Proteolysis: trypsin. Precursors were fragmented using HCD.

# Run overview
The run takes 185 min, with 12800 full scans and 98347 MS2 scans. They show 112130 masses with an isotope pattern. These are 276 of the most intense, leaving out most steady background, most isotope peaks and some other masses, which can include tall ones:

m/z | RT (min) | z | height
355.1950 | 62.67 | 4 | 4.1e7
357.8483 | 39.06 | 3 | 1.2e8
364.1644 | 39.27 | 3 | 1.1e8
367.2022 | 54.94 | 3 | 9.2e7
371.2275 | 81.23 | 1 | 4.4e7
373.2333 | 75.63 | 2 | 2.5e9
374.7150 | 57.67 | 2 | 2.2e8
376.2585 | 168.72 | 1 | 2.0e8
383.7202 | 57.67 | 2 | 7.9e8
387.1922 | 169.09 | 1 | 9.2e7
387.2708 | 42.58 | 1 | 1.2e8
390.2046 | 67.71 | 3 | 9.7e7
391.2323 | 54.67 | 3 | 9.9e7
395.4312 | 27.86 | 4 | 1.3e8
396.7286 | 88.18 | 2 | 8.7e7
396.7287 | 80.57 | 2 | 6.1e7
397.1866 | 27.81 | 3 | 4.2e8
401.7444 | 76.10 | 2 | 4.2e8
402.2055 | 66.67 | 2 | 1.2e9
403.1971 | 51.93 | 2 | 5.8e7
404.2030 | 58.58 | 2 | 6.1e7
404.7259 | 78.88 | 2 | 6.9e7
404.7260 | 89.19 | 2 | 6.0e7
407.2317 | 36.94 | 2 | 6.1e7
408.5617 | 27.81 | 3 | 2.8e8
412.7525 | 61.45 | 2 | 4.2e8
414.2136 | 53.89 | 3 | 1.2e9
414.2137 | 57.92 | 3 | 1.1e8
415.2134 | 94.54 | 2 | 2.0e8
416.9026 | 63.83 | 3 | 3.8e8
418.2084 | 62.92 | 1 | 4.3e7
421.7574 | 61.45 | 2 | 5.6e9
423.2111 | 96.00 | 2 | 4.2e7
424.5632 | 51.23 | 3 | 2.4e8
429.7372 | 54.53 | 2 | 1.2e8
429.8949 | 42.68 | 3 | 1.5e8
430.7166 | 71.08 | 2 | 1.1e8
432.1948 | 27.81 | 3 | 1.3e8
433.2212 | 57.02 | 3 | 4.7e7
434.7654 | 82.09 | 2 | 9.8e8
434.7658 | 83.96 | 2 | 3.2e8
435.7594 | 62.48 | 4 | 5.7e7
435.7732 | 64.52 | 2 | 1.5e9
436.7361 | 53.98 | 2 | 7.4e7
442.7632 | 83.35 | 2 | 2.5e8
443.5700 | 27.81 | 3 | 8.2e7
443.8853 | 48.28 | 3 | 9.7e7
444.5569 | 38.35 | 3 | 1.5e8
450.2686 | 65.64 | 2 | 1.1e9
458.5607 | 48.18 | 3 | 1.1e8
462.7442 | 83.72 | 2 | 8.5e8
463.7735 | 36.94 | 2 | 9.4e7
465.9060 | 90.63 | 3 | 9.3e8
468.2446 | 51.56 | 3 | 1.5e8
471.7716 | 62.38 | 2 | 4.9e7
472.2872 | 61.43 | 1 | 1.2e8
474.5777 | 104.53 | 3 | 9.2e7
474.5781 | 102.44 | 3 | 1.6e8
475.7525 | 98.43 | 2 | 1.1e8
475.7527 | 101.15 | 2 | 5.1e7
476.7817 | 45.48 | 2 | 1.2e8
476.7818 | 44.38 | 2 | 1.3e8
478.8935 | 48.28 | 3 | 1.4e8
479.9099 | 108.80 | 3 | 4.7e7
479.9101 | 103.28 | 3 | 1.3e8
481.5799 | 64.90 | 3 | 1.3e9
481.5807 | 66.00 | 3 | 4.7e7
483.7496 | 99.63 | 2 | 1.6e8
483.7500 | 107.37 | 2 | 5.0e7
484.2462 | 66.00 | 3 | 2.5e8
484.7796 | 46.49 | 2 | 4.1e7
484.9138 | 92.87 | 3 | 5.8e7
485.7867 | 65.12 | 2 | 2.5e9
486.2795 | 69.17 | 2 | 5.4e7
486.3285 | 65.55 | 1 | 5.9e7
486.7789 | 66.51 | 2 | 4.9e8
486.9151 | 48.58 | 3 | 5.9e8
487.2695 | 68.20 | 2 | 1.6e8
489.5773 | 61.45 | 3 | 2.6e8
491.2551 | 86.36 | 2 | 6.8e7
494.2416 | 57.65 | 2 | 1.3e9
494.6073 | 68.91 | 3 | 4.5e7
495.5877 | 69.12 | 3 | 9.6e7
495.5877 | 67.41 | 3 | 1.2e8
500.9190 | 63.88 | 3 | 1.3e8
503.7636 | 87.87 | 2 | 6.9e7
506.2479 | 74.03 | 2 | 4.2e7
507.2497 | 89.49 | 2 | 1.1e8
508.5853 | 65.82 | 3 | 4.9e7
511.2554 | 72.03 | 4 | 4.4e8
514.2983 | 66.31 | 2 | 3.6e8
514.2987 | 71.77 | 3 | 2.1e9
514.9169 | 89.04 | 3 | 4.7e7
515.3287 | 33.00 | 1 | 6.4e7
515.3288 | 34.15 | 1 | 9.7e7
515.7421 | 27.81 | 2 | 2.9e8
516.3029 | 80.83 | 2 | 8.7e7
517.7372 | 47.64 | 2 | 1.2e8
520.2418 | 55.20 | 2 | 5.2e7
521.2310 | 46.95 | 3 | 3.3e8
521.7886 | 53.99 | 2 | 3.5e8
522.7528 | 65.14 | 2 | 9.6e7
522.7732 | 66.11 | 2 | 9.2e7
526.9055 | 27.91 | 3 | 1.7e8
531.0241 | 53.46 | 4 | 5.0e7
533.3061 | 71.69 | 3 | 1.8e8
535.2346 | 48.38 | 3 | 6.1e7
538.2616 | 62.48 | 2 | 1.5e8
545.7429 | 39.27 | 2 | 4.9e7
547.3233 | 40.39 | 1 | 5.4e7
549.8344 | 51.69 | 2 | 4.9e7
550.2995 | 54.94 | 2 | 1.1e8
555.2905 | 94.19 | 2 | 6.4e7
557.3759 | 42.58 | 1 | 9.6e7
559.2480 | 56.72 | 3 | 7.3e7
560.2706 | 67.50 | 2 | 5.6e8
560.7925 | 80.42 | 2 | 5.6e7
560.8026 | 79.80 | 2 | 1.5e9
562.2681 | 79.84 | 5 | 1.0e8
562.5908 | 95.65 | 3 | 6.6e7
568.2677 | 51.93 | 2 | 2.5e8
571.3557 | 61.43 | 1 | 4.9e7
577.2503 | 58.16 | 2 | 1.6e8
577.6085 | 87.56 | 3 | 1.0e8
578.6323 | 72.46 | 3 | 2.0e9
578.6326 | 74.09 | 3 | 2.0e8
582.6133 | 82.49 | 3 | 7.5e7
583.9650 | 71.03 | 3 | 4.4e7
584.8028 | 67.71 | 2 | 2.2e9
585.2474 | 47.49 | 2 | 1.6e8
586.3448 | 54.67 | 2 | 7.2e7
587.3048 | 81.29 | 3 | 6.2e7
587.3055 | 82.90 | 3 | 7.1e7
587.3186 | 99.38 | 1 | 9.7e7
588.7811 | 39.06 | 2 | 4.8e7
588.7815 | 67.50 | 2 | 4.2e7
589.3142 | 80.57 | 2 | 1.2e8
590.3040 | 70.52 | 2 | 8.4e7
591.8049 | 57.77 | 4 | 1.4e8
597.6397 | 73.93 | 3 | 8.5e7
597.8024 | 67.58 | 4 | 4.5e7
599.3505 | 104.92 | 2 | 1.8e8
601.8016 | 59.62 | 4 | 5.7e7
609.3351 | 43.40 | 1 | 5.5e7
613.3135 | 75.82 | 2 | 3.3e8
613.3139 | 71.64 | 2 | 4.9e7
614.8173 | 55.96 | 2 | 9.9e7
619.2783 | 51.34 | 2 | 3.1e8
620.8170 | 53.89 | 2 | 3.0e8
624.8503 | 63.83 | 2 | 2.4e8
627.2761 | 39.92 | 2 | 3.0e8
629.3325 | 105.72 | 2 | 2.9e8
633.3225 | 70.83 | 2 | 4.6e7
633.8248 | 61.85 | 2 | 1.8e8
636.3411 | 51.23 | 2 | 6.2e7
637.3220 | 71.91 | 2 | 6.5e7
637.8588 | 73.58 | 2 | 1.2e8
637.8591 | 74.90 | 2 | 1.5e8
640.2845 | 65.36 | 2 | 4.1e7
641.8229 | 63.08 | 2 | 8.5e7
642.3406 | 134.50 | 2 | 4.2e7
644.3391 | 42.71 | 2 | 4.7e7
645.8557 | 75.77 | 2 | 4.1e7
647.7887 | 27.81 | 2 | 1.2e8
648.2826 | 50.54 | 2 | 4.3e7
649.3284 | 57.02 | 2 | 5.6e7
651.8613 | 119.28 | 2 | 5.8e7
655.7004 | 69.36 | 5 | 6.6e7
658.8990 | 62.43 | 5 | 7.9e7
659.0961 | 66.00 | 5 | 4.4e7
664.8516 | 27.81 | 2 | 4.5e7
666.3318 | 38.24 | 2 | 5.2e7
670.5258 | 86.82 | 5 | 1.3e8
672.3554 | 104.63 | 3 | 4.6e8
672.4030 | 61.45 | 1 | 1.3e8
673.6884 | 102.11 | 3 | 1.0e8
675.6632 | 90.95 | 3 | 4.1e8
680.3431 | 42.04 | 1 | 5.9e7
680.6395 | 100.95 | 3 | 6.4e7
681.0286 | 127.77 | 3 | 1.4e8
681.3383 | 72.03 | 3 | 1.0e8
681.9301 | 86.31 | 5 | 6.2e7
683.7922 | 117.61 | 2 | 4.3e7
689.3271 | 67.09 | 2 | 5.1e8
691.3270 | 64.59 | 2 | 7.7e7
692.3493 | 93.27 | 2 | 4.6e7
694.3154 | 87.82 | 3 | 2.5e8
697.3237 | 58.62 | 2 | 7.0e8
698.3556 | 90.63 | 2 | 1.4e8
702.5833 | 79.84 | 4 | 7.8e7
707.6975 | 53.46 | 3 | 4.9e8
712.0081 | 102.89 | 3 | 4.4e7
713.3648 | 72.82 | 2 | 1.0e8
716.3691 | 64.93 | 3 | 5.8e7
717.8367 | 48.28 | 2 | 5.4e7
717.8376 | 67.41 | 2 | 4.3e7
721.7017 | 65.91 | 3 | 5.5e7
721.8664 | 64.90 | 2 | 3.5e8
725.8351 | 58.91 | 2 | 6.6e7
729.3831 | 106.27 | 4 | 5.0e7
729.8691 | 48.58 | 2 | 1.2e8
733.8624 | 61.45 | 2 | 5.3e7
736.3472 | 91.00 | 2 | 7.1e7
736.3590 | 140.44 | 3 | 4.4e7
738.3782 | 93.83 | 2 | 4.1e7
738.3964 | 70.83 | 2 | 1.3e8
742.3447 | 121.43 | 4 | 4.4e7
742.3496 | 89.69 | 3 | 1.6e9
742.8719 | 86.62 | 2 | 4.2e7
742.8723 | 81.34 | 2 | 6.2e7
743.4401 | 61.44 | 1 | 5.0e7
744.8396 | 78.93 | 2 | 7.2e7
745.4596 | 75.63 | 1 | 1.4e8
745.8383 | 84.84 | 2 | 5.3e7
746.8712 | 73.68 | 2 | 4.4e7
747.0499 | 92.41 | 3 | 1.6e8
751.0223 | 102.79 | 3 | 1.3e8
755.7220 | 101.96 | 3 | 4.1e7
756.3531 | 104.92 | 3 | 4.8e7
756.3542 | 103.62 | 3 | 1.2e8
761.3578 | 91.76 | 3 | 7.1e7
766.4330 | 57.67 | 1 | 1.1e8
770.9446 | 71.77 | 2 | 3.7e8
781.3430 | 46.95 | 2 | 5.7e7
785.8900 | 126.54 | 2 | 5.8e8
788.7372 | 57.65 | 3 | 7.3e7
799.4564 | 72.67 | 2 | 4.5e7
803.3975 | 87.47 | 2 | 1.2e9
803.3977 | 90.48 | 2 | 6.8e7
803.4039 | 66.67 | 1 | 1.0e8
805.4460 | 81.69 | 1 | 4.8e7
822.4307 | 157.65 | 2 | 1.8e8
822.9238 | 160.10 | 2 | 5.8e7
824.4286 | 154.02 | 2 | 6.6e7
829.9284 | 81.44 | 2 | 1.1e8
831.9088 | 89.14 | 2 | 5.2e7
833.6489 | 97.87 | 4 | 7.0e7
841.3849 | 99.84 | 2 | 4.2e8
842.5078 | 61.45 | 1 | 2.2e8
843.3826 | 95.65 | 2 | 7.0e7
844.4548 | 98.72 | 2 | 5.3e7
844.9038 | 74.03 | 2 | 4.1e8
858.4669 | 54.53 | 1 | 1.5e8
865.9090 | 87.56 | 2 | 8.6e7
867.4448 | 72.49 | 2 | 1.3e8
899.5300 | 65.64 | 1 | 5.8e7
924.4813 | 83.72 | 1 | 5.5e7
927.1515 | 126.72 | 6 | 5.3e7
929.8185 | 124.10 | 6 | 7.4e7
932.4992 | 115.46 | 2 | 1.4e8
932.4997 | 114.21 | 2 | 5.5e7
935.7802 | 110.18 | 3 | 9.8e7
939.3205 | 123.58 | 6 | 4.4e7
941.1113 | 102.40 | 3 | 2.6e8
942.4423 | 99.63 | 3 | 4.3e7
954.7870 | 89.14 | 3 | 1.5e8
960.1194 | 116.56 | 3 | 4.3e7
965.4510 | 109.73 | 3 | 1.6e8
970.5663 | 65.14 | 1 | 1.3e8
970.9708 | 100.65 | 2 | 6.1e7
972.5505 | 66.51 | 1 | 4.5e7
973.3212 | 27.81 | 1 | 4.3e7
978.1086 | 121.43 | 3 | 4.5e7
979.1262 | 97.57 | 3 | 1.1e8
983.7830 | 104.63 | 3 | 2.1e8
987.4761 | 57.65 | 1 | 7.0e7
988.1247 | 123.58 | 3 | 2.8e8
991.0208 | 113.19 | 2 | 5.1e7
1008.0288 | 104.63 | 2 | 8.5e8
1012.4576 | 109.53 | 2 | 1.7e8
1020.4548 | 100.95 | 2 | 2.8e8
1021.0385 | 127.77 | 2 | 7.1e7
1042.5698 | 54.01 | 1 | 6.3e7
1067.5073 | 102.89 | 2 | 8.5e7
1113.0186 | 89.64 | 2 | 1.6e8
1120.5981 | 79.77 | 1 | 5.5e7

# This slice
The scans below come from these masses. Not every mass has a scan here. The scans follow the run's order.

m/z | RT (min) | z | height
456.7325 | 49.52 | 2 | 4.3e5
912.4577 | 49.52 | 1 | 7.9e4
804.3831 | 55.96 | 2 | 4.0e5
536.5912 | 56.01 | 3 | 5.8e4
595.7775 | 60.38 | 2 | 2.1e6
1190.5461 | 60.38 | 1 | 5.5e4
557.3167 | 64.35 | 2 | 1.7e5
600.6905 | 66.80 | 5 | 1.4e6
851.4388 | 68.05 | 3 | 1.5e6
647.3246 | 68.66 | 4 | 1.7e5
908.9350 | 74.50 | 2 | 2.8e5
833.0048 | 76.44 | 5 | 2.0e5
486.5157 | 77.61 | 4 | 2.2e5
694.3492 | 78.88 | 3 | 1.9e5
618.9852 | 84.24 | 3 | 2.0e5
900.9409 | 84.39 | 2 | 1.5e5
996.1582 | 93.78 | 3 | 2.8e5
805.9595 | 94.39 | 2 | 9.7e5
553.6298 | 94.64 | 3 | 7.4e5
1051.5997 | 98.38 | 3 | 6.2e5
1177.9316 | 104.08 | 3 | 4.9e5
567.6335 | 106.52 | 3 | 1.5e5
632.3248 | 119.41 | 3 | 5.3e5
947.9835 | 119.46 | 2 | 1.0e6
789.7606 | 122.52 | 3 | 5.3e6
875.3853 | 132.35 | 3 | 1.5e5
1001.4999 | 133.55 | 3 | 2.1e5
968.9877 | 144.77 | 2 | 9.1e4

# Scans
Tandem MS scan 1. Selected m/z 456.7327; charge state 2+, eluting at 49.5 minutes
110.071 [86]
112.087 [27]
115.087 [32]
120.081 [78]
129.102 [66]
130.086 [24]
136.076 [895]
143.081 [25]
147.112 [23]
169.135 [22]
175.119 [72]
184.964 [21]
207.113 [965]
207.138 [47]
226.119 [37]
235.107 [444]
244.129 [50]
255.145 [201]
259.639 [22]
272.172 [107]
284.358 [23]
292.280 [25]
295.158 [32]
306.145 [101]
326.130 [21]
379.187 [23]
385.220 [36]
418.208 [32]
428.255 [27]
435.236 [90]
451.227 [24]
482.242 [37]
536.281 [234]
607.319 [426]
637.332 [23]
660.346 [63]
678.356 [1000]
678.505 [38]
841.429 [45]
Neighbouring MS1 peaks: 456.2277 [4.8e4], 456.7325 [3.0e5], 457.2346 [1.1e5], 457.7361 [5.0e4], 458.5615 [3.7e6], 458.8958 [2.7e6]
Candidates:
#1 AYAATYPR	firm
Interpreted peaks: Imm-R-NH3 at 112.09, internal AA-CO at 115.09, Imm-Y at 136.08, internal AA at 143.08, y1 at 175.12, a2 at 207.11, internal AAT-H2O at 226.12, b2 at 235.11, internal AAT at 244.13, y2-NH3 at 255.15, y4-H2O^2 at 259.64, y2 at 272.17, y5-H2O^2 at 295.16, b3 at 306.15, y3-NH3 at 418.21, y3 at 435.24, y4 at 536.28, y5 at 607.32, y6-H2O at 660.35, y6 at 678.36

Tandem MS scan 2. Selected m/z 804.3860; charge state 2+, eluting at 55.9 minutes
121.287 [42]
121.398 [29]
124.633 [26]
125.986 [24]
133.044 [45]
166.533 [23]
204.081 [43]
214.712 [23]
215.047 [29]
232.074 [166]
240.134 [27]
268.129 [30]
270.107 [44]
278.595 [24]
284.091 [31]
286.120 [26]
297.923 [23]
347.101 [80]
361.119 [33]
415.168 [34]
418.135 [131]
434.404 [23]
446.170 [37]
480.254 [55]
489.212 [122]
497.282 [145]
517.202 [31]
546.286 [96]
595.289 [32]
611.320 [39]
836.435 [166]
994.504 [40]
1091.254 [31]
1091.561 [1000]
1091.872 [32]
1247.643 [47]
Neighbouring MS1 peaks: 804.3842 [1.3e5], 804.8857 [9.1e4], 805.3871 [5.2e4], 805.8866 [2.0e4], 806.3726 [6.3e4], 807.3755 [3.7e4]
Candidates:
#1 AC(+57.02)EGVPSAPQNPPQR	firm
Interpreted peaks: Imm-C(cam) at 133.04, a2 at 204.08, b2 at 232.07, internal C(+57.02)EG at 347.10, b3 at 361.12, b4 at 418.14, internal C(+57.02)EGV at 446.17, y4-NH3 at 480.25, a5 at 489.21, y4 at 497.28, b5 at 517.20, y10^2 at 546.29, y5 at 611.32, y7 at 836.44, y9 at 994.50, y10 at 1091.56, y12 at 1247.64

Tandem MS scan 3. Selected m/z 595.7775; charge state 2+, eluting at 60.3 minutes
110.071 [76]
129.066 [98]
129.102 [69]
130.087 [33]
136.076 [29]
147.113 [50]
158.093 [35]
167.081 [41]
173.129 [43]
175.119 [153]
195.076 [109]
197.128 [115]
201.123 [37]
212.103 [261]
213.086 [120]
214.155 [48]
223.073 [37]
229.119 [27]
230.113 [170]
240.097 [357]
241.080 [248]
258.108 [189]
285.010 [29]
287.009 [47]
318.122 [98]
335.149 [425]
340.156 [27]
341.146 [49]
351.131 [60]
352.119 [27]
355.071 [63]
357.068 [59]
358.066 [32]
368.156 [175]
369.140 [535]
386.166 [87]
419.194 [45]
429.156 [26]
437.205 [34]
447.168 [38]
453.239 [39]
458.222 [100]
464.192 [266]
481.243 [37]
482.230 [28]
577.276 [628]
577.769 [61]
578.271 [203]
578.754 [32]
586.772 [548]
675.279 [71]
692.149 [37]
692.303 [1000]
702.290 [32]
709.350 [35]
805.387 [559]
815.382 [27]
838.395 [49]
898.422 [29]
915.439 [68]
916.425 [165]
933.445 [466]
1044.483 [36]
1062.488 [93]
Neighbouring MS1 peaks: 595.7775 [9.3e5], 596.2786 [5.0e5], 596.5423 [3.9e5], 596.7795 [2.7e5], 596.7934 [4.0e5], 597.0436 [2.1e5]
Candidates:
#1 QEQIDLEC(+57.02)R	firm
Interpreted peaks: y1-NH3 at 158.09, y1 at 175.12, internal ID-CO at 201.12, internal ID at 229.12, a2 at 230.11, b2-H2O at 240.10, b2-NH3 at 241.08, b2 at 258.11, y2-NH3 at 318.12, y2 at 335.15, b3-H2O at 368.16, b3-NH3 at 369.14, b3 at 386.17, y3-NH3 at 447.17, y7-H2O^2 at 458.22, y3 at 464.19, b4-H2O at 481.24, y4 at 577.28, p-H2O^2 at 586.77, y5-NH3 at 675.28, y5 at 692.30, b6-H2O at 709.35, y6 at 805.39, b7-H2O at 838.40, y7-H2O at 915.44, y7-NH3 at 916.43, y7 at 933.45, y8-H2O at 1044.48, y8 at 1062.49

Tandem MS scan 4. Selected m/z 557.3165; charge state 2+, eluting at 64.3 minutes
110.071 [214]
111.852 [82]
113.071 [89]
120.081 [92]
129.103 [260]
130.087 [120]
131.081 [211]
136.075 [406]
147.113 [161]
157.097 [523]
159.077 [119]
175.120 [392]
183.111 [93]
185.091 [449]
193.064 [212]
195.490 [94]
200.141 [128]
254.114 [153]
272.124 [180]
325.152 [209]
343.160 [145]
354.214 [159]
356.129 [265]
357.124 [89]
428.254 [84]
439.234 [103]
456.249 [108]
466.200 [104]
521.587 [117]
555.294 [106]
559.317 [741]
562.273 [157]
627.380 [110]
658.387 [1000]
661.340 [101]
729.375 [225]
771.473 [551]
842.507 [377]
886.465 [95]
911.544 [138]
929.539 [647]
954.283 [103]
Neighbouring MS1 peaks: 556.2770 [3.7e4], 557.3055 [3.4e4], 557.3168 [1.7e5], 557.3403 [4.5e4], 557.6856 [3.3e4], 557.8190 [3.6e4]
Candidates:
#1 SPSALVSTPVR	firm
Interpreted peaks: internal SA-CO at 131.08, a2 at 157.10, internal SA at 159.08, y1 at 175.12, b2 at 185.09, b3-H2O at 254.11, b3 at 272.12, b4-H2O at 325.15, b4 at 343.16, y3-NH3 at 354.21, b5 at 456.25, y5 at 559.32, y6 at 658.39, y7 at 771.47, y8 at 842.51, y9 at 929.54

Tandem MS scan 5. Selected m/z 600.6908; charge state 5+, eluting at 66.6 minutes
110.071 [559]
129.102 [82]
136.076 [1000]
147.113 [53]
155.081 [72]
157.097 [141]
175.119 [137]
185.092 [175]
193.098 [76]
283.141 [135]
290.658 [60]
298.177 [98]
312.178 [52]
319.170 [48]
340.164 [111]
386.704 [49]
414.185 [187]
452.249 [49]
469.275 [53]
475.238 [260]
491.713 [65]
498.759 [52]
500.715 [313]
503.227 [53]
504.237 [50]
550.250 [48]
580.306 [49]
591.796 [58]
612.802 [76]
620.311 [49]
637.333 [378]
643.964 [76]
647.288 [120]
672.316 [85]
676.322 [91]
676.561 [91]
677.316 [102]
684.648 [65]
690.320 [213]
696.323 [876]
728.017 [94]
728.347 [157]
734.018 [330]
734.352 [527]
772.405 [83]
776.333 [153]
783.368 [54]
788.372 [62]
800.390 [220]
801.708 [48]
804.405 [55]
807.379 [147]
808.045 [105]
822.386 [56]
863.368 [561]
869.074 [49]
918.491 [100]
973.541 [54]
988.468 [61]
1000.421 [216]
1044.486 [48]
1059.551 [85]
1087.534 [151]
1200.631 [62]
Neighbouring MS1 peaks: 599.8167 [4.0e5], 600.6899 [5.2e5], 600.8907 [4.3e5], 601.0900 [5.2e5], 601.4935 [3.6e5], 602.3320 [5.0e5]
Candidates:
#1 SPIPGQGYLGTERPSSVSSVHSEGDYHR	firm
Interpreted peaks: Imm-H at 110.07, Imm-Y at 136.08, internal PG at 155.08, a2 at 157.10, y1 at 175.12, b2 at 185.09, internal PGQ at 283.14, b3 at 298.18, y2 at 312.18, internal PGQG at 340.16, b5 at 452.25, y3 at 475.24, y8-H2O^2 at 491.71, y8^2 at 500.72, internal PGQGY at 503.23, y9^2 at 550.25, b6 at 580.31, b7-NH3 at 620.31, b7 at 637.33, y5 at 647.29, y18^3 at 677.32, y19^3 at 696.32, y20^3 at 734.02, y20^3 M+1 at 734.35, y6 at 776.33, b8-NH3 at 783.37, y21^3 at 788.37, b8 at 800.39, y22^3 at 807.38, y7 at 863.37, y24^3 at 869.07, y8 at 1000.42

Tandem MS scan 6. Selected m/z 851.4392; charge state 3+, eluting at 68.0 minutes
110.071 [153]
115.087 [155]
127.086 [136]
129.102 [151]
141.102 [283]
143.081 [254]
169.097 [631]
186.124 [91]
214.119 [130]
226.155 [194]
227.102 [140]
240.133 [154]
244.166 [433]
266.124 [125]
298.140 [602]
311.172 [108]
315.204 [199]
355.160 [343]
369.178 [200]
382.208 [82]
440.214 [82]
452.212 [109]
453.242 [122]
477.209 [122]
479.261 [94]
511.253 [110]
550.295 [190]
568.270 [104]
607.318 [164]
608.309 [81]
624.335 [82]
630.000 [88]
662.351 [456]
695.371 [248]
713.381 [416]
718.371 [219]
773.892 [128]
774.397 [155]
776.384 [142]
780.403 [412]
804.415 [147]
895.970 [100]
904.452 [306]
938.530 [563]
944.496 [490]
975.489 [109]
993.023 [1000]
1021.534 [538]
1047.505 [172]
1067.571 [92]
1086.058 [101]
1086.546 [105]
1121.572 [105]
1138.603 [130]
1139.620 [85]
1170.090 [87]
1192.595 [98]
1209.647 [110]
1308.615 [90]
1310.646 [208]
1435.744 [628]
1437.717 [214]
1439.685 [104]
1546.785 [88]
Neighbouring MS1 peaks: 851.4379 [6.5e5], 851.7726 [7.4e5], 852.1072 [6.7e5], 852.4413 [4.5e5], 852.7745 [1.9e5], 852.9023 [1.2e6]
Candidates:
#1 AAAPAEGPPGGIQPEAAEPKPTAEAPK	firm
Interpreted peaks: a2 at 115.09, y1-H2O at 129.10, internal AP-CO at 141.10, b2 at 143.08, internal AP at 169.10, a3 at 186.12, b3 at 214.12, y2-H2O at 226.16, internal PE at 227.10, internal AAP at 240.13, y2 at 244.17, internal PAE at 298.14, b4 at 311.17, y3 at 315.20, internal QPE at 355.16, internal APAE at 369.18, b5 at 382.21, internal PAEGP at 452.21, internal PGGIQ at 453.24, b6 at 511.25, internal PPGGIQ at 550.30, b7 at 568.27, internal PKPTAE at 624.34, y7-H2O at 695.37, y7 at 713.38, y14^2 at 718.37, y15-NH3^2 at 773.89, y15-NH3^2 M+1 at 774.40, y24^3 at 780.40, y18^2 at 895.97, y9 at 938.53, y19^2 at 944.50, y20^2 at 993.02, y21^2 at 1021.53, y10 at 1067.57, y22^2 at 1086.06, y23^2 at 1121.57, y11 at 1138.60, y24^2 at 1170.09, y12 at 1209.65, y14 at 1435.74, y15-NH3 at 1546.79

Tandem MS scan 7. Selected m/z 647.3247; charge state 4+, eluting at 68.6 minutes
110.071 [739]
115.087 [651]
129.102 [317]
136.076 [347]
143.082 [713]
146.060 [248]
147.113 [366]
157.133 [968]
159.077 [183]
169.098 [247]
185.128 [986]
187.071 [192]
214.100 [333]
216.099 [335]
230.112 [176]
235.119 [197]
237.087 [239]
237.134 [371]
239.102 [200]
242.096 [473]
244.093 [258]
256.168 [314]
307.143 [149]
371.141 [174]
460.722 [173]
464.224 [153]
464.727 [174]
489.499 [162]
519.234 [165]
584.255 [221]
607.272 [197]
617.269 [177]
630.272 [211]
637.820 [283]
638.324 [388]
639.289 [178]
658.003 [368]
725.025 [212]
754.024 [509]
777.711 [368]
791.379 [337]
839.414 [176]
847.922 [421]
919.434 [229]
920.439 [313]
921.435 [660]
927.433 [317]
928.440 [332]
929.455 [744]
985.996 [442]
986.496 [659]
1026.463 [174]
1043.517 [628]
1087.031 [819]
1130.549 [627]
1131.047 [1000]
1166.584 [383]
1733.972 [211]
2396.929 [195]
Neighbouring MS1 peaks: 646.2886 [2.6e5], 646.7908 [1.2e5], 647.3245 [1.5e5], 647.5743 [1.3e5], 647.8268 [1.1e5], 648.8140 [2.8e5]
Candidates:
#1 IAAASSDLYLRPGSEQPGRPGSHGY	firm
Interpreted peaks: Imm-H at 110.07, internal AA-CO at 115.09, Imm-Y at 136.08, internal AA at 143.08, a2 at 157.13, internal AS at 159.08, b2 at 185.13, internal AAS at 230.11, y2 at 239.10, b3 at 256.17, y9^2 at 464.22, y9^2 M+1 at 464.73, y11-NH3^2 at 584.26, y6 at 617.27, y20^3 at 725.03, y21^3 at 754.02, y22^3 at 777.71, y15^2 at 791.38, y16-NH3^2 at 839.41, y16^2 at 847.92, y17-H2O^2 at 920.44, y9 at 927.43, y9 M+1 at 928.44, y17^2 at 929.46, y18^2 at 986.00, y18^2 M+1 at 986.50, y19^2 at 1043.52, y20^2 at 1087.03, y21^2 at 1130.55, y21^2 M+1 at 1131.05

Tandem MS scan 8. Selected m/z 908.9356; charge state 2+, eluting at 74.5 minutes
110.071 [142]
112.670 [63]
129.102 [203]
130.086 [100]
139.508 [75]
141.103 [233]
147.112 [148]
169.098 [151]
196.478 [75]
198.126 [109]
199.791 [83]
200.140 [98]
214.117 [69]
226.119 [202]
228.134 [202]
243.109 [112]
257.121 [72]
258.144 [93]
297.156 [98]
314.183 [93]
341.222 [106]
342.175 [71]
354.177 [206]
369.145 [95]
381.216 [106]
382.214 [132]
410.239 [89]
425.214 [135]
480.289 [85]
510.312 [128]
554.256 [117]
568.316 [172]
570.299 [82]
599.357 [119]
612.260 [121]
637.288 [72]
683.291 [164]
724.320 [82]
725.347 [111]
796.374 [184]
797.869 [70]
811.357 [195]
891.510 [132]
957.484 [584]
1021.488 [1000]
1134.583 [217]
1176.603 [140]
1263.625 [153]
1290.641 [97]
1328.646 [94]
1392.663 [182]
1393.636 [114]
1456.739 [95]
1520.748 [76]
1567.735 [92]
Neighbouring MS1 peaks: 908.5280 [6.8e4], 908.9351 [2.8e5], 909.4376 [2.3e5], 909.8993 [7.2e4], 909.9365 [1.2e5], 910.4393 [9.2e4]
Candidates:
#1 APQQEELPLSSDM(+15.99)VEK	firm
Interpreted peaks: y1-H2O at 129.10, y1-NH3 at 130.09, a2 at 141.10, y1 at 147.11, b2 at 169.10, internal PQ-CO at 198.13, internal PQ at 226.12, y2-H2O at 258.14, b3 at 297.16, internal PQQ at 354.18, b4 at 425.21, b5 at 554.26, internal PQQEE at 612.26, y5 at 637.29, b6 at 683.29, y6 at 724.32, internal PQQEEL at 725.35, b7 at 796.37, y7 at 811.36, y9-CH4SO at 957.48, y9 at 1021.49, y10 at 1134.58, y11 at 1263.63, y12 at 1392.66

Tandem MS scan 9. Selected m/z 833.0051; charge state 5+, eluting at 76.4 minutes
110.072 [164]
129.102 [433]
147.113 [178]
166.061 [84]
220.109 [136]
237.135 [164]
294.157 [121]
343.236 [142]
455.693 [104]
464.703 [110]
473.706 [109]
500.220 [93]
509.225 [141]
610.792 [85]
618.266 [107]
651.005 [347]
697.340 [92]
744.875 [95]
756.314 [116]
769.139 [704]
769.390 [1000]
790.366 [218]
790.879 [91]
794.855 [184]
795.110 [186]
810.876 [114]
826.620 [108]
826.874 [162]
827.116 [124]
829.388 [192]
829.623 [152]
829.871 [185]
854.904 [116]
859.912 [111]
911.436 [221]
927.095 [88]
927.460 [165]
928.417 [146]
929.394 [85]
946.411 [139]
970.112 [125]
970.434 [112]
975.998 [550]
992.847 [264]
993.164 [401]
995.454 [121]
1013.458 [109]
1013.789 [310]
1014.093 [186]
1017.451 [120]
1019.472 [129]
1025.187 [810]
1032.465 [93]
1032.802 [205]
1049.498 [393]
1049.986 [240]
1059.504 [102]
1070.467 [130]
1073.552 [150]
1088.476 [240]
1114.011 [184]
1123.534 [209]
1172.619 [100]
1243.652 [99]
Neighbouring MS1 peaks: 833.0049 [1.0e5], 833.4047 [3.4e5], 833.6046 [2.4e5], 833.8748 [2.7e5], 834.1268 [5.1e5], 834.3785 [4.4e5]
Candidates:
#1 EEKEEETAAAPPVEEGEEQKPPAAEELAVDTGKAEEPVK	good
Interpreted peaks: y1-H2O at 129.10, y1 at 147.11, y3 at 343.24, b8-H2O^2 at 464.70, b8^2 at 473.71, b9-H2O^2 at 500.22, b9^2 at 509.23, y19^3 at 651.01, b6-H2O at 756.31, p-H2O^5 at 829.39, b8 at 946.41, y19^2 at 976.00, y28^3 at 992.85, b9 at 1017.45, y29^3 at 1025.19, b10-H2O at 1070.47, y10 at 1073.55, b10 at 1088.48, y11 at 1172.62, y12 at 1243.65

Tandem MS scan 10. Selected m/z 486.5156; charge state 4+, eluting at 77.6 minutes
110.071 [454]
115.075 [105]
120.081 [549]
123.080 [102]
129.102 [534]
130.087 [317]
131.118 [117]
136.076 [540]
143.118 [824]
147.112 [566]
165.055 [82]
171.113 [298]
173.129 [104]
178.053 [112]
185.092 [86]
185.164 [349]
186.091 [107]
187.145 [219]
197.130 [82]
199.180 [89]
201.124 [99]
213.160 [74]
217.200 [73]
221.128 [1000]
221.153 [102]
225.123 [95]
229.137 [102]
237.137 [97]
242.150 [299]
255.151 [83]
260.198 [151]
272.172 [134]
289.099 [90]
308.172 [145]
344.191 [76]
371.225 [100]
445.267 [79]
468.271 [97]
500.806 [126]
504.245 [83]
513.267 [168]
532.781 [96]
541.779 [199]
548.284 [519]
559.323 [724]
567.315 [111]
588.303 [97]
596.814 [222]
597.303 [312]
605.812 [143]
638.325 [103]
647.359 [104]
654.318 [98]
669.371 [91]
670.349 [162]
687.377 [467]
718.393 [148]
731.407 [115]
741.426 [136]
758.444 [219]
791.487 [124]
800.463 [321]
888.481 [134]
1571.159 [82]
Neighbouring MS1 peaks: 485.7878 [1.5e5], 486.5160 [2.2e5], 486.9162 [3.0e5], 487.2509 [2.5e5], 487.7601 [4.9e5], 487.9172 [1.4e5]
Candidates:
#1 (+57.02)-LHSLVKPSVDYVC(+57.02)QLK	fair
#2 LH(+57.02)SLVKPSVDYVC(+57.02)QLK	speculative
Interpreted peaks (best match): Imm-H at 110.07, y1-H2O at 129.10, y1-NH3 at 130.09, Imm-Y at 136.08, a1 at 143.12, y1 at 147.11, b1 at 171.11, y2 at 260.20, b2 at 308.17, y3-NH3 at 371.23, b9-H2O^2 at 500.81, y8-NH3^2 at 504.25, y4 at 548.28, b10^2 at 567.32, y5 at 647.36, y12^2 at 718.39

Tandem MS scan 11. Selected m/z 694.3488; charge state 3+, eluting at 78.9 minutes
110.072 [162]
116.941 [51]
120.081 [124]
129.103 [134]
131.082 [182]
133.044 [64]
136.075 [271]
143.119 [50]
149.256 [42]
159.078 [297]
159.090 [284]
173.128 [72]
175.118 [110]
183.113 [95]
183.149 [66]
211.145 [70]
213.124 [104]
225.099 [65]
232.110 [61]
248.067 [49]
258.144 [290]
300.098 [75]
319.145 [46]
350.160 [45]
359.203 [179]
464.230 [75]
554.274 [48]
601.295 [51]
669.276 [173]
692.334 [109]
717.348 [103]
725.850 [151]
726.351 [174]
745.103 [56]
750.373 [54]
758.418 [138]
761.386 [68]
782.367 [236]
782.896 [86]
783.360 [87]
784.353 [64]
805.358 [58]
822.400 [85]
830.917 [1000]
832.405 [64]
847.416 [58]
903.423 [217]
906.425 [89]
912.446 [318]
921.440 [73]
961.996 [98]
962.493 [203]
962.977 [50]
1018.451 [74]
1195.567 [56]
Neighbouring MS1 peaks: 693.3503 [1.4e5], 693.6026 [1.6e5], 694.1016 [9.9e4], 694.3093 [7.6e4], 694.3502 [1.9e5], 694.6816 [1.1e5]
Candidates:
#1 SAVYPLLYRDGEQTEPSR	firm
Interpreted peaks: a2 at 131.08, Imm-Y at 136.08, b2 at 159.08, y1 at 175.12, internal PL-CO at 183.15, internal PL at 211.15, b3 at 258.14, y3 at 359.20, y6 at 717.35, y12^2 at 725.85, y12^2 M+1 at 726.35, internal PLLYRD at 758.42, y14-NH3^2 at 822.40, y14^2 at 830.92, y8 at 903.42, y15^2 at 912.45, y16^2 at 962.00, y16^2 M+1 at 962.49, y9 at 1018.45

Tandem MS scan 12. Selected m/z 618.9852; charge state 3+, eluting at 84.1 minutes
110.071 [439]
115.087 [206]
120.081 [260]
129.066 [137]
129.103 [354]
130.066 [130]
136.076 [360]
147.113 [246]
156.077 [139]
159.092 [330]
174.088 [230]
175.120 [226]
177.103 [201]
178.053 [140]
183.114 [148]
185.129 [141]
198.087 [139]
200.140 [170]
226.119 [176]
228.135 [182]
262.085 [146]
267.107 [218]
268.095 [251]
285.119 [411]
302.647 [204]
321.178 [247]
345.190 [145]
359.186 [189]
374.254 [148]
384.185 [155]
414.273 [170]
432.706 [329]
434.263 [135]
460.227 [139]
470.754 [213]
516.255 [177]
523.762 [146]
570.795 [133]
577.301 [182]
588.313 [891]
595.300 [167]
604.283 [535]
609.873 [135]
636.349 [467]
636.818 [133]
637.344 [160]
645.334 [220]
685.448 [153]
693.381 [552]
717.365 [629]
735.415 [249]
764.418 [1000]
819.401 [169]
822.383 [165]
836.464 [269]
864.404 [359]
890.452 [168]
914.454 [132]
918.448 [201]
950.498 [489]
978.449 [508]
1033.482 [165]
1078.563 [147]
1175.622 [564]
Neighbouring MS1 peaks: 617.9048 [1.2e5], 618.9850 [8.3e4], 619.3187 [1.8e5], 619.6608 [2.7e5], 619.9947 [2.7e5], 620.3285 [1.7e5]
Candidates:
#1 (+57.02)-FRQDLM(+15.99)NIAGTTLSSK	tentative
#2 FRQD(+57.02)LM(+15.99)NIAGTTLSSK	speculative
Interpreted peaks (best match): Imm-F at 120.08, y1-H2O at 129.10, y1 at 147.11, a1 at 177.10, b4^2 at 302.65, y3 at 321.18, b5^2 at 359.19, b6^2 at 432.71, y4 at 434.26, b4 at 604.28, y6 at 636.35, y7 at 693.38, b5 at 717.37, y8 at 764.42, b6 at 864.40, b7-CH4SO at 914.45, b7 at 978.45

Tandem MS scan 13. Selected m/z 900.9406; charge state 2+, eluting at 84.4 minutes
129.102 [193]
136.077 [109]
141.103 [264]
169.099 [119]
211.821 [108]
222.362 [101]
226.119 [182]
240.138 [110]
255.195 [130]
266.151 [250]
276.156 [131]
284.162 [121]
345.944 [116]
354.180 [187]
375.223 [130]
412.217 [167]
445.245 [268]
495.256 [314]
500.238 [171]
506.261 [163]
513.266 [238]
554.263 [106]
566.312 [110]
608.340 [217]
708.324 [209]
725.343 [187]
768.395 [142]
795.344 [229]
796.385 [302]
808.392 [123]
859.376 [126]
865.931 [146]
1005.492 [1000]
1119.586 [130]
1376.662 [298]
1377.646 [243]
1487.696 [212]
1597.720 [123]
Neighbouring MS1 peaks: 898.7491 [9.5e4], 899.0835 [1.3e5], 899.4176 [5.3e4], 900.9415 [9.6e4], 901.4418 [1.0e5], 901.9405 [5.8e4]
Against scan 8, this peptide measures about 15.99 Da lighter. The peaks in common include that scan's b2, b5 and b7. Shifted by that mass: that scan's y6 to 708.32, y9 to 1005.49, y12 to 1376.66.
Candidates:
#1 APQQEELPLSSDMVEK	firm
Interpreted peaks: y1-H2O at 129.10, a2 at 141.10, b2 at 169.10, internal PQ at 226.12, y2 at 276.16, internal PQQ at 354.18, y3 at 375.22, internal QEEL at 500.24, y4 at 506.26, b5 at 554.26, y6 at 708.32, internal PQQEEL at 725.34, a7 at 768.40, y7 at 795.34, b7 at 796.39, y14-NH3^2 at 808.39, y9 at 1005.49, y12 at 1376.66, y13-NH3 at 1487.70

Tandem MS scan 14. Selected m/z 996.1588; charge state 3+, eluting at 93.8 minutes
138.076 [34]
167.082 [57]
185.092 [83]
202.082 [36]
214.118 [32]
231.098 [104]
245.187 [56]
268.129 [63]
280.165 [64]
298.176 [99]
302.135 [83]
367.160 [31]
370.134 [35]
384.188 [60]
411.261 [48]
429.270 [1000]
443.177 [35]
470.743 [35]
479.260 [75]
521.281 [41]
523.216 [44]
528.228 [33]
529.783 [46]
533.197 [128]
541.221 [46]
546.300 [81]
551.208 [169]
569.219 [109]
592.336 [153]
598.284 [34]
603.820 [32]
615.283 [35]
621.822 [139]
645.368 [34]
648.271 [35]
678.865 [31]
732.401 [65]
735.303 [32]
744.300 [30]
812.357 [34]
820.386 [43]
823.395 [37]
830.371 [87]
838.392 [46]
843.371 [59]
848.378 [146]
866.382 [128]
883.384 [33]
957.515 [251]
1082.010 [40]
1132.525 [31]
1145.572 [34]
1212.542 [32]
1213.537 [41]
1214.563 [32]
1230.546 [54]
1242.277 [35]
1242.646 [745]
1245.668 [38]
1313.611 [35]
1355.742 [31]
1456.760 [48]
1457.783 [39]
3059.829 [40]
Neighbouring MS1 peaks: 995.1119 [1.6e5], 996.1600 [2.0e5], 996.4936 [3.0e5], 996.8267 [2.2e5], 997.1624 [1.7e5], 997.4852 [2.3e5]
Candidates:
#1 TEAPESEVSNSVSNVTIPSTPQSVGVNTR	firm
Interpreted peaks: b2 at 231.10, internal IPS-H2O at 280.17, internal IPS at 298.18, b3 at 302.14, internal VTIP at 411.26, internal PESE at 443.18, y9-NH3^2 at 470.74, y9^2 at 479.26, b5 at 528.23, y10^2 at 529.78, y5 at 546.30, internal PSTPQS at 598.28, y12^2 at 621.82, y6 at 645.37, y7 at 732.40, b7 at 744.30, b8 at 843.37, y9 at 957.52, b12-H2O at 1212.54, b12-H2O M+1 at 1213.54, b12 at 1230.55, y12 at 1242.65, y13 at 1355.74, y14 at 1456.76

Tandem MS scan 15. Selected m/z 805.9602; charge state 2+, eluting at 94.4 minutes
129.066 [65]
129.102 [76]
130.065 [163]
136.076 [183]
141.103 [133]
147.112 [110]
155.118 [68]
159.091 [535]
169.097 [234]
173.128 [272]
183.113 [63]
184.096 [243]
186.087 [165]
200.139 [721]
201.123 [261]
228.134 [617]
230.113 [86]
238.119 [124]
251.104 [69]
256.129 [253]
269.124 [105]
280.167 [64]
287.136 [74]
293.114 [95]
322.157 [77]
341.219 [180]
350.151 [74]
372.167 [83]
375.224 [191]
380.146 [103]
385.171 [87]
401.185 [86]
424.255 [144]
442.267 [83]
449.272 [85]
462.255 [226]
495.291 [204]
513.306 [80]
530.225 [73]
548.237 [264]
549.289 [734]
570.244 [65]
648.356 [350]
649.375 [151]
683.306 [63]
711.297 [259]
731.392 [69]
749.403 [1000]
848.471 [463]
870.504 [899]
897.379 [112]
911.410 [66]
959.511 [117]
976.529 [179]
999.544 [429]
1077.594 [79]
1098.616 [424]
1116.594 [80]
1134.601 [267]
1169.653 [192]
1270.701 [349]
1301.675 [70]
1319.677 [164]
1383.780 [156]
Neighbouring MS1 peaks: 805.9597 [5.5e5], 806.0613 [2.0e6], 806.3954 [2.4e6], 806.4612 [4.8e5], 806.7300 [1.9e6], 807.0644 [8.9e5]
Candidates:
#1 (+57.02)-GIITAVEPSTPTVLR	speculative
Interpreted peaks: a2 at 200.14, b2 at 228.13, b3 at 341.22, b4-H2O at 424.26, b4 at 442.27, b5-H2O at 495.29, b5 at 513.31, y8 at 870.50, y9 at 999.54, y10 at 1098.62, y11 at 1169.65, y12 at 1270.70, y13 at 1383.78

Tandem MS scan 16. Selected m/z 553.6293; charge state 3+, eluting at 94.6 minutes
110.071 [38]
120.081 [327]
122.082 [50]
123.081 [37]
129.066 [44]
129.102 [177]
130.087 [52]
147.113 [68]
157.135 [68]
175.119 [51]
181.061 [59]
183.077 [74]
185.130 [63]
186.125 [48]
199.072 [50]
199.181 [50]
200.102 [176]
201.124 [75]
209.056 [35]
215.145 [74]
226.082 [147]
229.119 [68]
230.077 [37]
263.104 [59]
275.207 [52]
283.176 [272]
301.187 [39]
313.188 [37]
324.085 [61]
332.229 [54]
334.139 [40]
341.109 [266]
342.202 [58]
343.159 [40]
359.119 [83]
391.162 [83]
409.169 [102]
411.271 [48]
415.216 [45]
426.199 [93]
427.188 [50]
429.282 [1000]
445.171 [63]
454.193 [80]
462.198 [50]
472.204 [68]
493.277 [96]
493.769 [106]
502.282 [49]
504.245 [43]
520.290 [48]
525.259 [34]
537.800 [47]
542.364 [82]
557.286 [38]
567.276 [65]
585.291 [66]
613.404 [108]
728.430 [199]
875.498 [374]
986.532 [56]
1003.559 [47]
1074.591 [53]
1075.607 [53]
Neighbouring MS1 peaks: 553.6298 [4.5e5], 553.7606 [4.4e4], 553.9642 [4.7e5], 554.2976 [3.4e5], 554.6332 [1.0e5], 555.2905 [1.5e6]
Candidates:
#1 ENDLLAQFDAIPGKK	firm
Interpreted peaks: Imm-F at 120.08, y1-H2O at 129.10, y1-NH3 at 130.09, y1 at 147.11, internal LA-CO at 157.14, internal LA at 185.13, internal GK at 186.13, internal AQ at 200.10, internal DL-CO at 201.12, y4^2 at 215.15, b2-H2O at 226.08, internal DL at 229.12, internal ND at 230.08, internal FD at 263.10, y2 at 275.21, internal PGK at 283.18, internal LAQ at 313.19, y3 at 332.23, internal FDA at 334.14, b3-H2O at 341.11, internal DLL at 342.20, internal NDL at 343.16, b3 at 359.12, internal QFD at 391.16, y4-H2O at 411.27, y4 at 429.28, b4-H2O at 454.19, internal AQFD at 462.20, b4 at 472.20, y9-H2O^2 at 493.28, y9-NH3^2 at 493.77, y9^2 at 502.28, y10^2 at 537.80, y5 at 542.36, b5-H2O at 567.28, b5 at 585.29, y6 at 613.40, y7 at 728.43, y8 at 875.50, y9-NH3 at 986.53, y9 at 1003.56, y10 at 1074.59

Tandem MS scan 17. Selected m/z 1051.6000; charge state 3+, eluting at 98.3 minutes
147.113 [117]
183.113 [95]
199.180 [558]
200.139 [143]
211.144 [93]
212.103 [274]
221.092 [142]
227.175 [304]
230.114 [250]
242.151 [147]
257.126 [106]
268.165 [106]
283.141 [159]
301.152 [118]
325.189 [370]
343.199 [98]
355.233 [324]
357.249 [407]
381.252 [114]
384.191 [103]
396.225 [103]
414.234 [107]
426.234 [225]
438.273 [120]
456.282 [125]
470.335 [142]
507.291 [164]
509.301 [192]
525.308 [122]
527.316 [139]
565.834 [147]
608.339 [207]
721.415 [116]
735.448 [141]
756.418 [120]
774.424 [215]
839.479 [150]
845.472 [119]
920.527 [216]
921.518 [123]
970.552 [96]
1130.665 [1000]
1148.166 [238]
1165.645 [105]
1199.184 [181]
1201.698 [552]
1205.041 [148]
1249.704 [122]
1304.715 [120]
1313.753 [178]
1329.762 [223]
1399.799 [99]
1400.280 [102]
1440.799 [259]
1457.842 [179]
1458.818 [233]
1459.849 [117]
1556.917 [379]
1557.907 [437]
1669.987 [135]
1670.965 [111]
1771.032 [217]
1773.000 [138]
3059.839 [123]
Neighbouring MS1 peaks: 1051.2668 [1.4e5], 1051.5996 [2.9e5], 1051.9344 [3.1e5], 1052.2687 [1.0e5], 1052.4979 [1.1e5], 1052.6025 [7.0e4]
Candidates:
#1 IIQTAQTTPVQTVTIVQQAPLGQHQLPIK selected as M+1	good
Interpreted peaks: y1 at 147.11, a2 at 199.18, internal PL at 211.14, internal QT-H2O at 212.10, b2 at 227.18, internal QT at 230.11, internal IQ at 242.15, internal QQ at 257.13, internal PLG at 268.17, internal QTA-H2O at 283.14, internal QTA at 301.15, internal PVQ at 325.19, internal IQT at 343.20, b3 at 355.23, y3 at 357.25, internal PLGQ at 396.23, internal IQTA at 414.23, internal TPVQ at 426.23, b4-H2O at 438.27, b4 at 456.28, y4 at 470.34, b5-H2O at 509.30, b5 at 527.32, y10^2 at 565.83, y6 at 735.45, b7 at 756.42, y8 at 920.53, y10 at 1130.67, y21^2 at 1148.17, y11 at 1201.70, y24-NH3^2 at 1304.72, y12 at 1329.76, y13-NH3 at 1440.80, y13 at 1457.84, y14 at 1556.92, y15 at 1669.99, y16 at 1771.03

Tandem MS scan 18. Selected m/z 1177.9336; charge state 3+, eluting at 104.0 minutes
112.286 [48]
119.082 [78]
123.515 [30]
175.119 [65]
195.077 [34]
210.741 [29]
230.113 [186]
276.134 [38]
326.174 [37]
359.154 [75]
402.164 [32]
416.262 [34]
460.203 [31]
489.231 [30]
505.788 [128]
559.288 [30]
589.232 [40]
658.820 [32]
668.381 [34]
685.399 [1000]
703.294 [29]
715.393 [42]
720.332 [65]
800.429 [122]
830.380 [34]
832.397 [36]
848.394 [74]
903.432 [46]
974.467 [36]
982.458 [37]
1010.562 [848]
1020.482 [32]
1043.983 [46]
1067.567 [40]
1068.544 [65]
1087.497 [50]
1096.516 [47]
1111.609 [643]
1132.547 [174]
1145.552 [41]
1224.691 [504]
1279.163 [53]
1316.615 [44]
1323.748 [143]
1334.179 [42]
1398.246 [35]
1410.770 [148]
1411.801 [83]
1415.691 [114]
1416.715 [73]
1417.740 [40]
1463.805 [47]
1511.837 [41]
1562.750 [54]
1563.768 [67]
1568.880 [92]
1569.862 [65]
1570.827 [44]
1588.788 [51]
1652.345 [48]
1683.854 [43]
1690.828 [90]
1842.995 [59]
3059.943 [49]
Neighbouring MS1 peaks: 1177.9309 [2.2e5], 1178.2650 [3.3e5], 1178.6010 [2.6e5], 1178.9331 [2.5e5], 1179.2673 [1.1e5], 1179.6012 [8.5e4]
Candidates:
#1 TQETM(+15.99)LQQRPSVFQGTN(+0.98)GTSVITPLDPTAQLR	fair
#2 TQETM(+15.99)LQQRPSVFQGTNGTSVITPLDPTAQLR selected as M+1	speculative
Interpreted peaks (best match): y1 at 175.12, b2 at 230.11, internal FQ at 276.13, b3 at 359.15, internal QGTN(+0.98) at 402.16, y3 at 416.26, b4 at 460.20, y9^2 at 505.79, internal PSVFQ at 559.29, b5-H2O at 589.23, b11^2 at 658.82, y6-NH3 at 668.38, y6 at 685.40, b6-NH3 at 703.29, b6 at 720.33, y7 at 800.43, b7-H2O at 830.38, b7 at 848.39, b17^2 at 982.46, y9 at 1010.56, b9-CH4SO at 1068.54, b20-NH3^2 at 1096.52, y10 at 1111.61, b9 at 1132.55, b21-H2O^2 at 1145.55, y11 at 1224.69, b11 at 1316.62, y12 at 1323.75, y25-NH3^2 at 1334.18, y26-NH3^2 at 1398.25, y13 at 1410.77, b12 at 1415.69, y14 at 1511.84, b13 at 1562.75, y15 at 1568.88, b14 at 1690.83

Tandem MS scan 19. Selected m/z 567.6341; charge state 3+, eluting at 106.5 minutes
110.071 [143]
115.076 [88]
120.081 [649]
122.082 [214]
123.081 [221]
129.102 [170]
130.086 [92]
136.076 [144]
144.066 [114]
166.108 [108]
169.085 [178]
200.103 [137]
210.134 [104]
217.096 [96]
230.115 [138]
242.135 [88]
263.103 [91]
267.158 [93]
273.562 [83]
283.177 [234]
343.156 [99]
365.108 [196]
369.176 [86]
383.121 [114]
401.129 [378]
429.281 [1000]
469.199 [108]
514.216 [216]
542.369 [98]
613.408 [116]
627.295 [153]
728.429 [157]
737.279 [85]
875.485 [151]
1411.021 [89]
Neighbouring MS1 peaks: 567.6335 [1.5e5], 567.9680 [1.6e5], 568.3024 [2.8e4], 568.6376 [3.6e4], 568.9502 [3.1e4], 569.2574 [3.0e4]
Against scan 16, this peptide measures about 42.01 Da heavier. Shared peaks include scan 16's y4, y5, y6, y7 and y8. Shifted by that mass: that scan's b3 to 401.13, b4 to 514.22, b5 to 627.30.
Candidates:
#1 (+42.01)-ENDLLAQFDAIPGKK	good
Interpreted peaks: Imm-F at 120.08, y1-H2O at 129.10, y1-NH3 at 130.09, a1 at 144.07, internal AQ at 200.10, internal FD at 263.10, internal PGK at 283.18, b3-H2O at 383.12, b3 at 401.13, y4 at 429.28, b4 at 514.22, y5 at 542.37, y6 at 613.41, b5 at 627.30, y7 at 728.43, y8 at 875.49

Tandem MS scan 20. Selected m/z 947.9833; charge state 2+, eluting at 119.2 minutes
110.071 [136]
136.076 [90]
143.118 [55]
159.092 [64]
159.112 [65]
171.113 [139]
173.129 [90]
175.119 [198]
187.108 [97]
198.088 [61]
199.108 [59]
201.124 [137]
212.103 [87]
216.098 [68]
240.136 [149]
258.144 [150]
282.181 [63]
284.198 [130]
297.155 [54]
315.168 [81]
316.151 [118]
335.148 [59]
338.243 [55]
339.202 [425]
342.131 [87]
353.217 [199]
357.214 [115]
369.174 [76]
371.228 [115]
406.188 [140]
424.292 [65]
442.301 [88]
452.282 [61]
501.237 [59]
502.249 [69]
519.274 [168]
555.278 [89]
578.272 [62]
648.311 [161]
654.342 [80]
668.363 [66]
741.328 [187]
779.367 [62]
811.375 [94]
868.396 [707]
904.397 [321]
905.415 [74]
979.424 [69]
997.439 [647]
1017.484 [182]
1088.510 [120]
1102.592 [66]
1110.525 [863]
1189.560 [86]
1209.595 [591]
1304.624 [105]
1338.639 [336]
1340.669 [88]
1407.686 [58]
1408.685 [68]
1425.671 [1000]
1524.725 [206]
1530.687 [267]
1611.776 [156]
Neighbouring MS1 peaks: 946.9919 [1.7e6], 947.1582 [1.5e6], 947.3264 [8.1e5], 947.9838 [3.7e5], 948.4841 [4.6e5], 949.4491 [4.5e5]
Candidates:
#1 IGLSVSEVIEGYEIAC(+57.02)R	firm
Interpreted peaks: Imm-Y at 136.08, a2 at 143.12, internal SV-CO at 159.11, b2 at 171.11, internal LS-CO at 173.13, y1 at 175.12, internal SV at 187.11, internal LS at 201.12, internal GLS-H2O at 240.14, internal GLS at 258.14, b3 at 284.20, internal VSE at 316.15, y2 at 335.15, b4-H2O at 353.22, internal GLSV at 357.21, b4 at 371.23, y3 at 406.19, b5-H2O at 452.28, y4-NH3 at 502.25, y4 at 519.27, y5 at 648.31, b7-H2O at 668.36, y6 at 811.38, y7 at 868.40, y8-H2O at 979.42, y8 at 997.44, y9 at 1110.53, y10 at 1209.60, y11 at 1338.64, y12 at 1425.67, y13 at 1524.73, y14 at 1611.78

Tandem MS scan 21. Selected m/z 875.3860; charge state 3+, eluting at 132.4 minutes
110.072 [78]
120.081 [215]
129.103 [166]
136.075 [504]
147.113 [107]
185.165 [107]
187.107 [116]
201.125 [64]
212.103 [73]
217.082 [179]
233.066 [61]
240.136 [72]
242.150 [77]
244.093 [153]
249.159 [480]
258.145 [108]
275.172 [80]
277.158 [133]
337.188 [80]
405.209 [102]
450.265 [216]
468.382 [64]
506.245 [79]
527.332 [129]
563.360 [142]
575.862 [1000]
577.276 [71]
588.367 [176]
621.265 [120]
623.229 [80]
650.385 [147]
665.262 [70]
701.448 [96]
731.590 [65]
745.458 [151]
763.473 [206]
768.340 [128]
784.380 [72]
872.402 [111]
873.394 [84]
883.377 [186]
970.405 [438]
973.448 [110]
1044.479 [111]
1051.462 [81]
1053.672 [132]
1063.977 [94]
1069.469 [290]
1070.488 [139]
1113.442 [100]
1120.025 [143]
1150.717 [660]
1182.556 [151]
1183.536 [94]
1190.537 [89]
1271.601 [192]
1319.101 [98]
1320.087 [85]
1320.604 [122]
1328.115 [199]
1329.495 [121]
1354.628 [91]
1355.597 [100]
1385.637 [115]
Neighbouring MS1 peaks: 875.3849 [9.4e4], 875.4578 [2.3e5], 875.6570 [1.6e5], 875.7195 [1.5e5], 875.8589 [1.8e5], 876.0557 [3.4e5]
Candidates:
#1 SELDFDTDQYDILVSDFDTEEK	good
Interpreted peaks: Imm-F at 120.08, y1-H2O at 129.10, Imm-Y at 136.08, y1 at 147.11, b2 at 217.08, y2-H2O at 258.15, y4 at 506.25, y5 at 621.27, y6 at 768.34, y7 at 883.38, y8 at 970.41, y9-H2O at 1051.46, y9 at 1069.47, y10 at 1182.56, b11 at 1329.50

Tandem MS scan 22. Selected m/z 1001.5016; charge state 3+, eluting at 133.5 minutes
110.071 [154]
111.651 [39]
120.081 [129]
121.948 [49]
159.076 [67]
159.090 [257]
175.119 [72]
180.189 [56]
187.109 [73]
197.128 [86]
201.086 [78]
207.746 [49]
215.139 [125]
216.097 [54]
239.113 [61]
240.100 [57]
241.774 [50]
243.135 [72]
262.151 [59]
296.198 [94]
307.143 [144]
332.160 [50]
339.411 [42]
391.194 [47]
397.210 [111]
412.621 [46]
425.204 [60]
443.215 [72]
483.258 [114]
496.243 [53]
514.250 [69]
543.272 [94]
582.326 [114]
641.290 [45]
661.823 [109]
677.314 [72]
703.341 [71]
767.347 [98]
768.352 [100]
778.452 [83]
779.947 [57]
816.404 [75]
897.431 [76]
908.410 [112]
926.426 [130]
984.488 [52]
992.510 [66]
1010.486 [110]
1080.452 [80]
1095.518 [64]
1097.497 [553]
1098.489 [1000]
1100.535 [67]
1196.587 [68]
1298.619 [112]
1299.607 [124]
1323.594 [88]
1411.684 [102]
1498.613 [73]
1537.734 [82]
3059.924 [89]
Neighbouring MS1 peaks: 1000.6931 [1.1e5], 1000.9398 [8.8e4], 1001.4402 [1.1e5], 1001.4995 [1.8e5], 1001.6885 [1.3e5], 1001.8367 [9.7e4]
Candidates:
#1 EIAEAYLGYPVTNAVITVPAYFNDSQ(+0.98)R	good
Interpreted peaks: Imm-F at 120.08, y1 at 175.12, a2 at 215.14, b2 at 243.14, internal PAY at 332.16, y3 at 391.19, b4-H2O at 425.20, b4 at 443.22, internal PVTNA at 483.26, b5-H2O at 496.24, b5 at 514.25, internal PVTNAV at 582.33, y11-NH3^2 at 641.29, b6 at 677.31, b9 at 1010.49, y9 at 1098.49, y12 at 1411.68

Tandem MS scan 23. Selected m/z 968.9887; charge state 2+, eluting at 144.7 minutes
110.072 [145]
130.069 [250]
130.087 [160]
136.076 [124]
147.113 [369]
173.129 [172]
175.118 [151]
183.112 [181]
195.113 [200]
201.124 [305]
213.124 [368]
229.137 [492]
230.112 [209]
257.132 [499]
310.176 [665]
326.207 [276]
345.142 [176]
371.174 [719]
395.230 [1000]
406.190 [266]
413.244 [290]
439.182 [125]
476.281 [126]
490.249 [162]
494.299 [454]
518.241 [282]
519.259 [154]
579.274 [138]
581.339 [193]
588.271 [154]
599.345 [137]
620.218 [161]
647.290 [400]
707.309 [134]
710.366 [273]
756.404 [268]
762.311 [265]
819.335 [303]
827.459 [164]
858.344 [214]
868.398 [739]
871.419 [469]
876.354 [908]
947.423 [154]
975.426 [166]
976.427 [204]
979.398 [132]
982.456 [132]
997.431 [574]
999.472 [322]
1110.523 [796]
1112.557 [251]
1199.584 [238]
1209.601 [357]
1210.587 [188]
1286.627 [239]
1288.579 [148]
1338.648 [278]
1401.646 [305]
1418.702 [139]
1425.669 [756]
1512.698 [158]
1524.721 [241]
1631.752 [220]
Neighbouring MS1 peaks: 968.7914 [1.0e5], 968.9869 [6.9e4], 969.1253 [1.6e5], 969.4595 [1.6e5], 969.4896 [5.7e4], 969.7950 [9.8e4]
Relative to scan 20, the neutral mass is about 42.01 Da heavier. The peaks in common include scan 20's y3, y7, y8, y9, y10, y11, y12 and y13. Moved by the same mass: that scan's b2 to 213.12, b3 to 326.21, b4 to 413.24.
Candidates:
#1 (+42.01)-IGLSVSEVIEGYEIAC(+57.02)R	fair
Interpreted peaks: Imm-Y at 136.08, internal LS-CO at 173.13, y1 at 175.12, internal LS-H2O at 183.11, b2-H2O at 195.11, internal LS at 201.12, b2 at 213.12, b3 at 326.21, b4-H2O at 395.23, y3 at 406.19, b4 at 413.24, b5-H2O at 494.30, b6-H2O at 581.34, b6 at 599.35, b7-H2O at 710.37, b8 at 827.46, y7 at 868.40, y8 at 997.43, y9 at 1110.52, y10 at 1209.60, y11 at 1338.65, b13 at 1418.70, y12 at 1425.67, y13 at 1524.72

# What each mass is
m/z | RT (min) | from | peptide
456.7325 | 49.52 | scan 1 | AYAATYPR
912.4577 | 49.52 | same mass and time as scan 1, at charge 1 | AYAATYPR
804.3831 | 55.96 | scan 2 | AC(+57.02)EGVPSAPQNPPQR
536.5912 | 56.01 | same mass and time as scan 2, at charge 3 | AC(+57.02)EGVPSAPQNPPQR
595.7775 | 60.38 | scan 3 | QEQIDLEC(+57.02)R
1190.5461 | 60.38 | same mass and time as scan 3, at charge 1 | QEQIDLEC(+57.02)R
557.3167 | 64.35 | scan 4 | SPSALVSTPVR
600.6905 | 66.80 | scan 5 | SPIPGQGYLGTERPSSVSSVHSEGDYHR
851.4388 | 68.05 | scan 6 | AAAPAEGPPGGIQPEAAEPKPTAEAPK
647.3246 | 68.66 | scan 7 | IAAASSDLYLRPGSEQPGRPGSHGY
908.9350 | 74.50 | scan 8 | APQQEELPLSSDM(+15.99)VEK
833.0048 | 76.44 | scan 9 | EEKEEETAAAPPVEEGEEQKPPAAEELAVDTGKAEEPVK
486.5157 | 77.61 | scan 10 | (+57.02)-LHSLVKPSVDYVC(+57.02)QLK (site uncertain)
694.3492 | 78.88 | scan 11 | SAVYPLLYRDGEQTEPSR
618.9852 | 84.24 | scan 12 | (+57.02)-FRQDLM(+15.99)NIAGTTLSSK (uncertain)
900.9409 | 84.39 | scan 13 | APQQEELPLSSDMVEK
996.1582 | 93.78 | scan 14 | TEAPESEVSNSVSNVTIPSTPQSVGVNTR
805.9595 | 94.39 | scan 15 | (+57.02)-GIITAVEPSTPTVLR (only a guess)
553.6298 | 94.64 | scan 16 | ENDLLAQFDAIPGKK
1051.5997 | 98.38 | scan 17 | IIQTAQTTPVQTVTIVQQAPLGQHQLPIK selected as M+1
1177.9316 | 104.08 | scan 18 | TQETM(+15.99)LQQRPSVFQGTN(+0.98)GTSVITPLDPTAQLR (uncertain)
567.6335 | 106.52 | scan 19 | (+42.01)-ENDLLAQFDAIPGKK
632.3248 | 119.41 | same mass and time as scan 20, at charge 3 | IGLSVSEVIEGYEIAC(+57.02)R
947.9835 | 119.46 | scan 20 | IGLSVSEVIEGYEIAC(+57.02)R
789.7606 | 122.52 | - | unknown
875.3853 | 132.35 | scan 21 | SELDFDTDQYDILVSDFDTEEK
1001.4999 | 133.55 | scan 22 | EIAEAYLGYPVTNAVITVPAYFNDSQ(+0.98)R
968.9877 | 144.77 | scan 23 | (+42.01)-IGLSVSEVIEGYEIAC(+57.02)R (uncertain)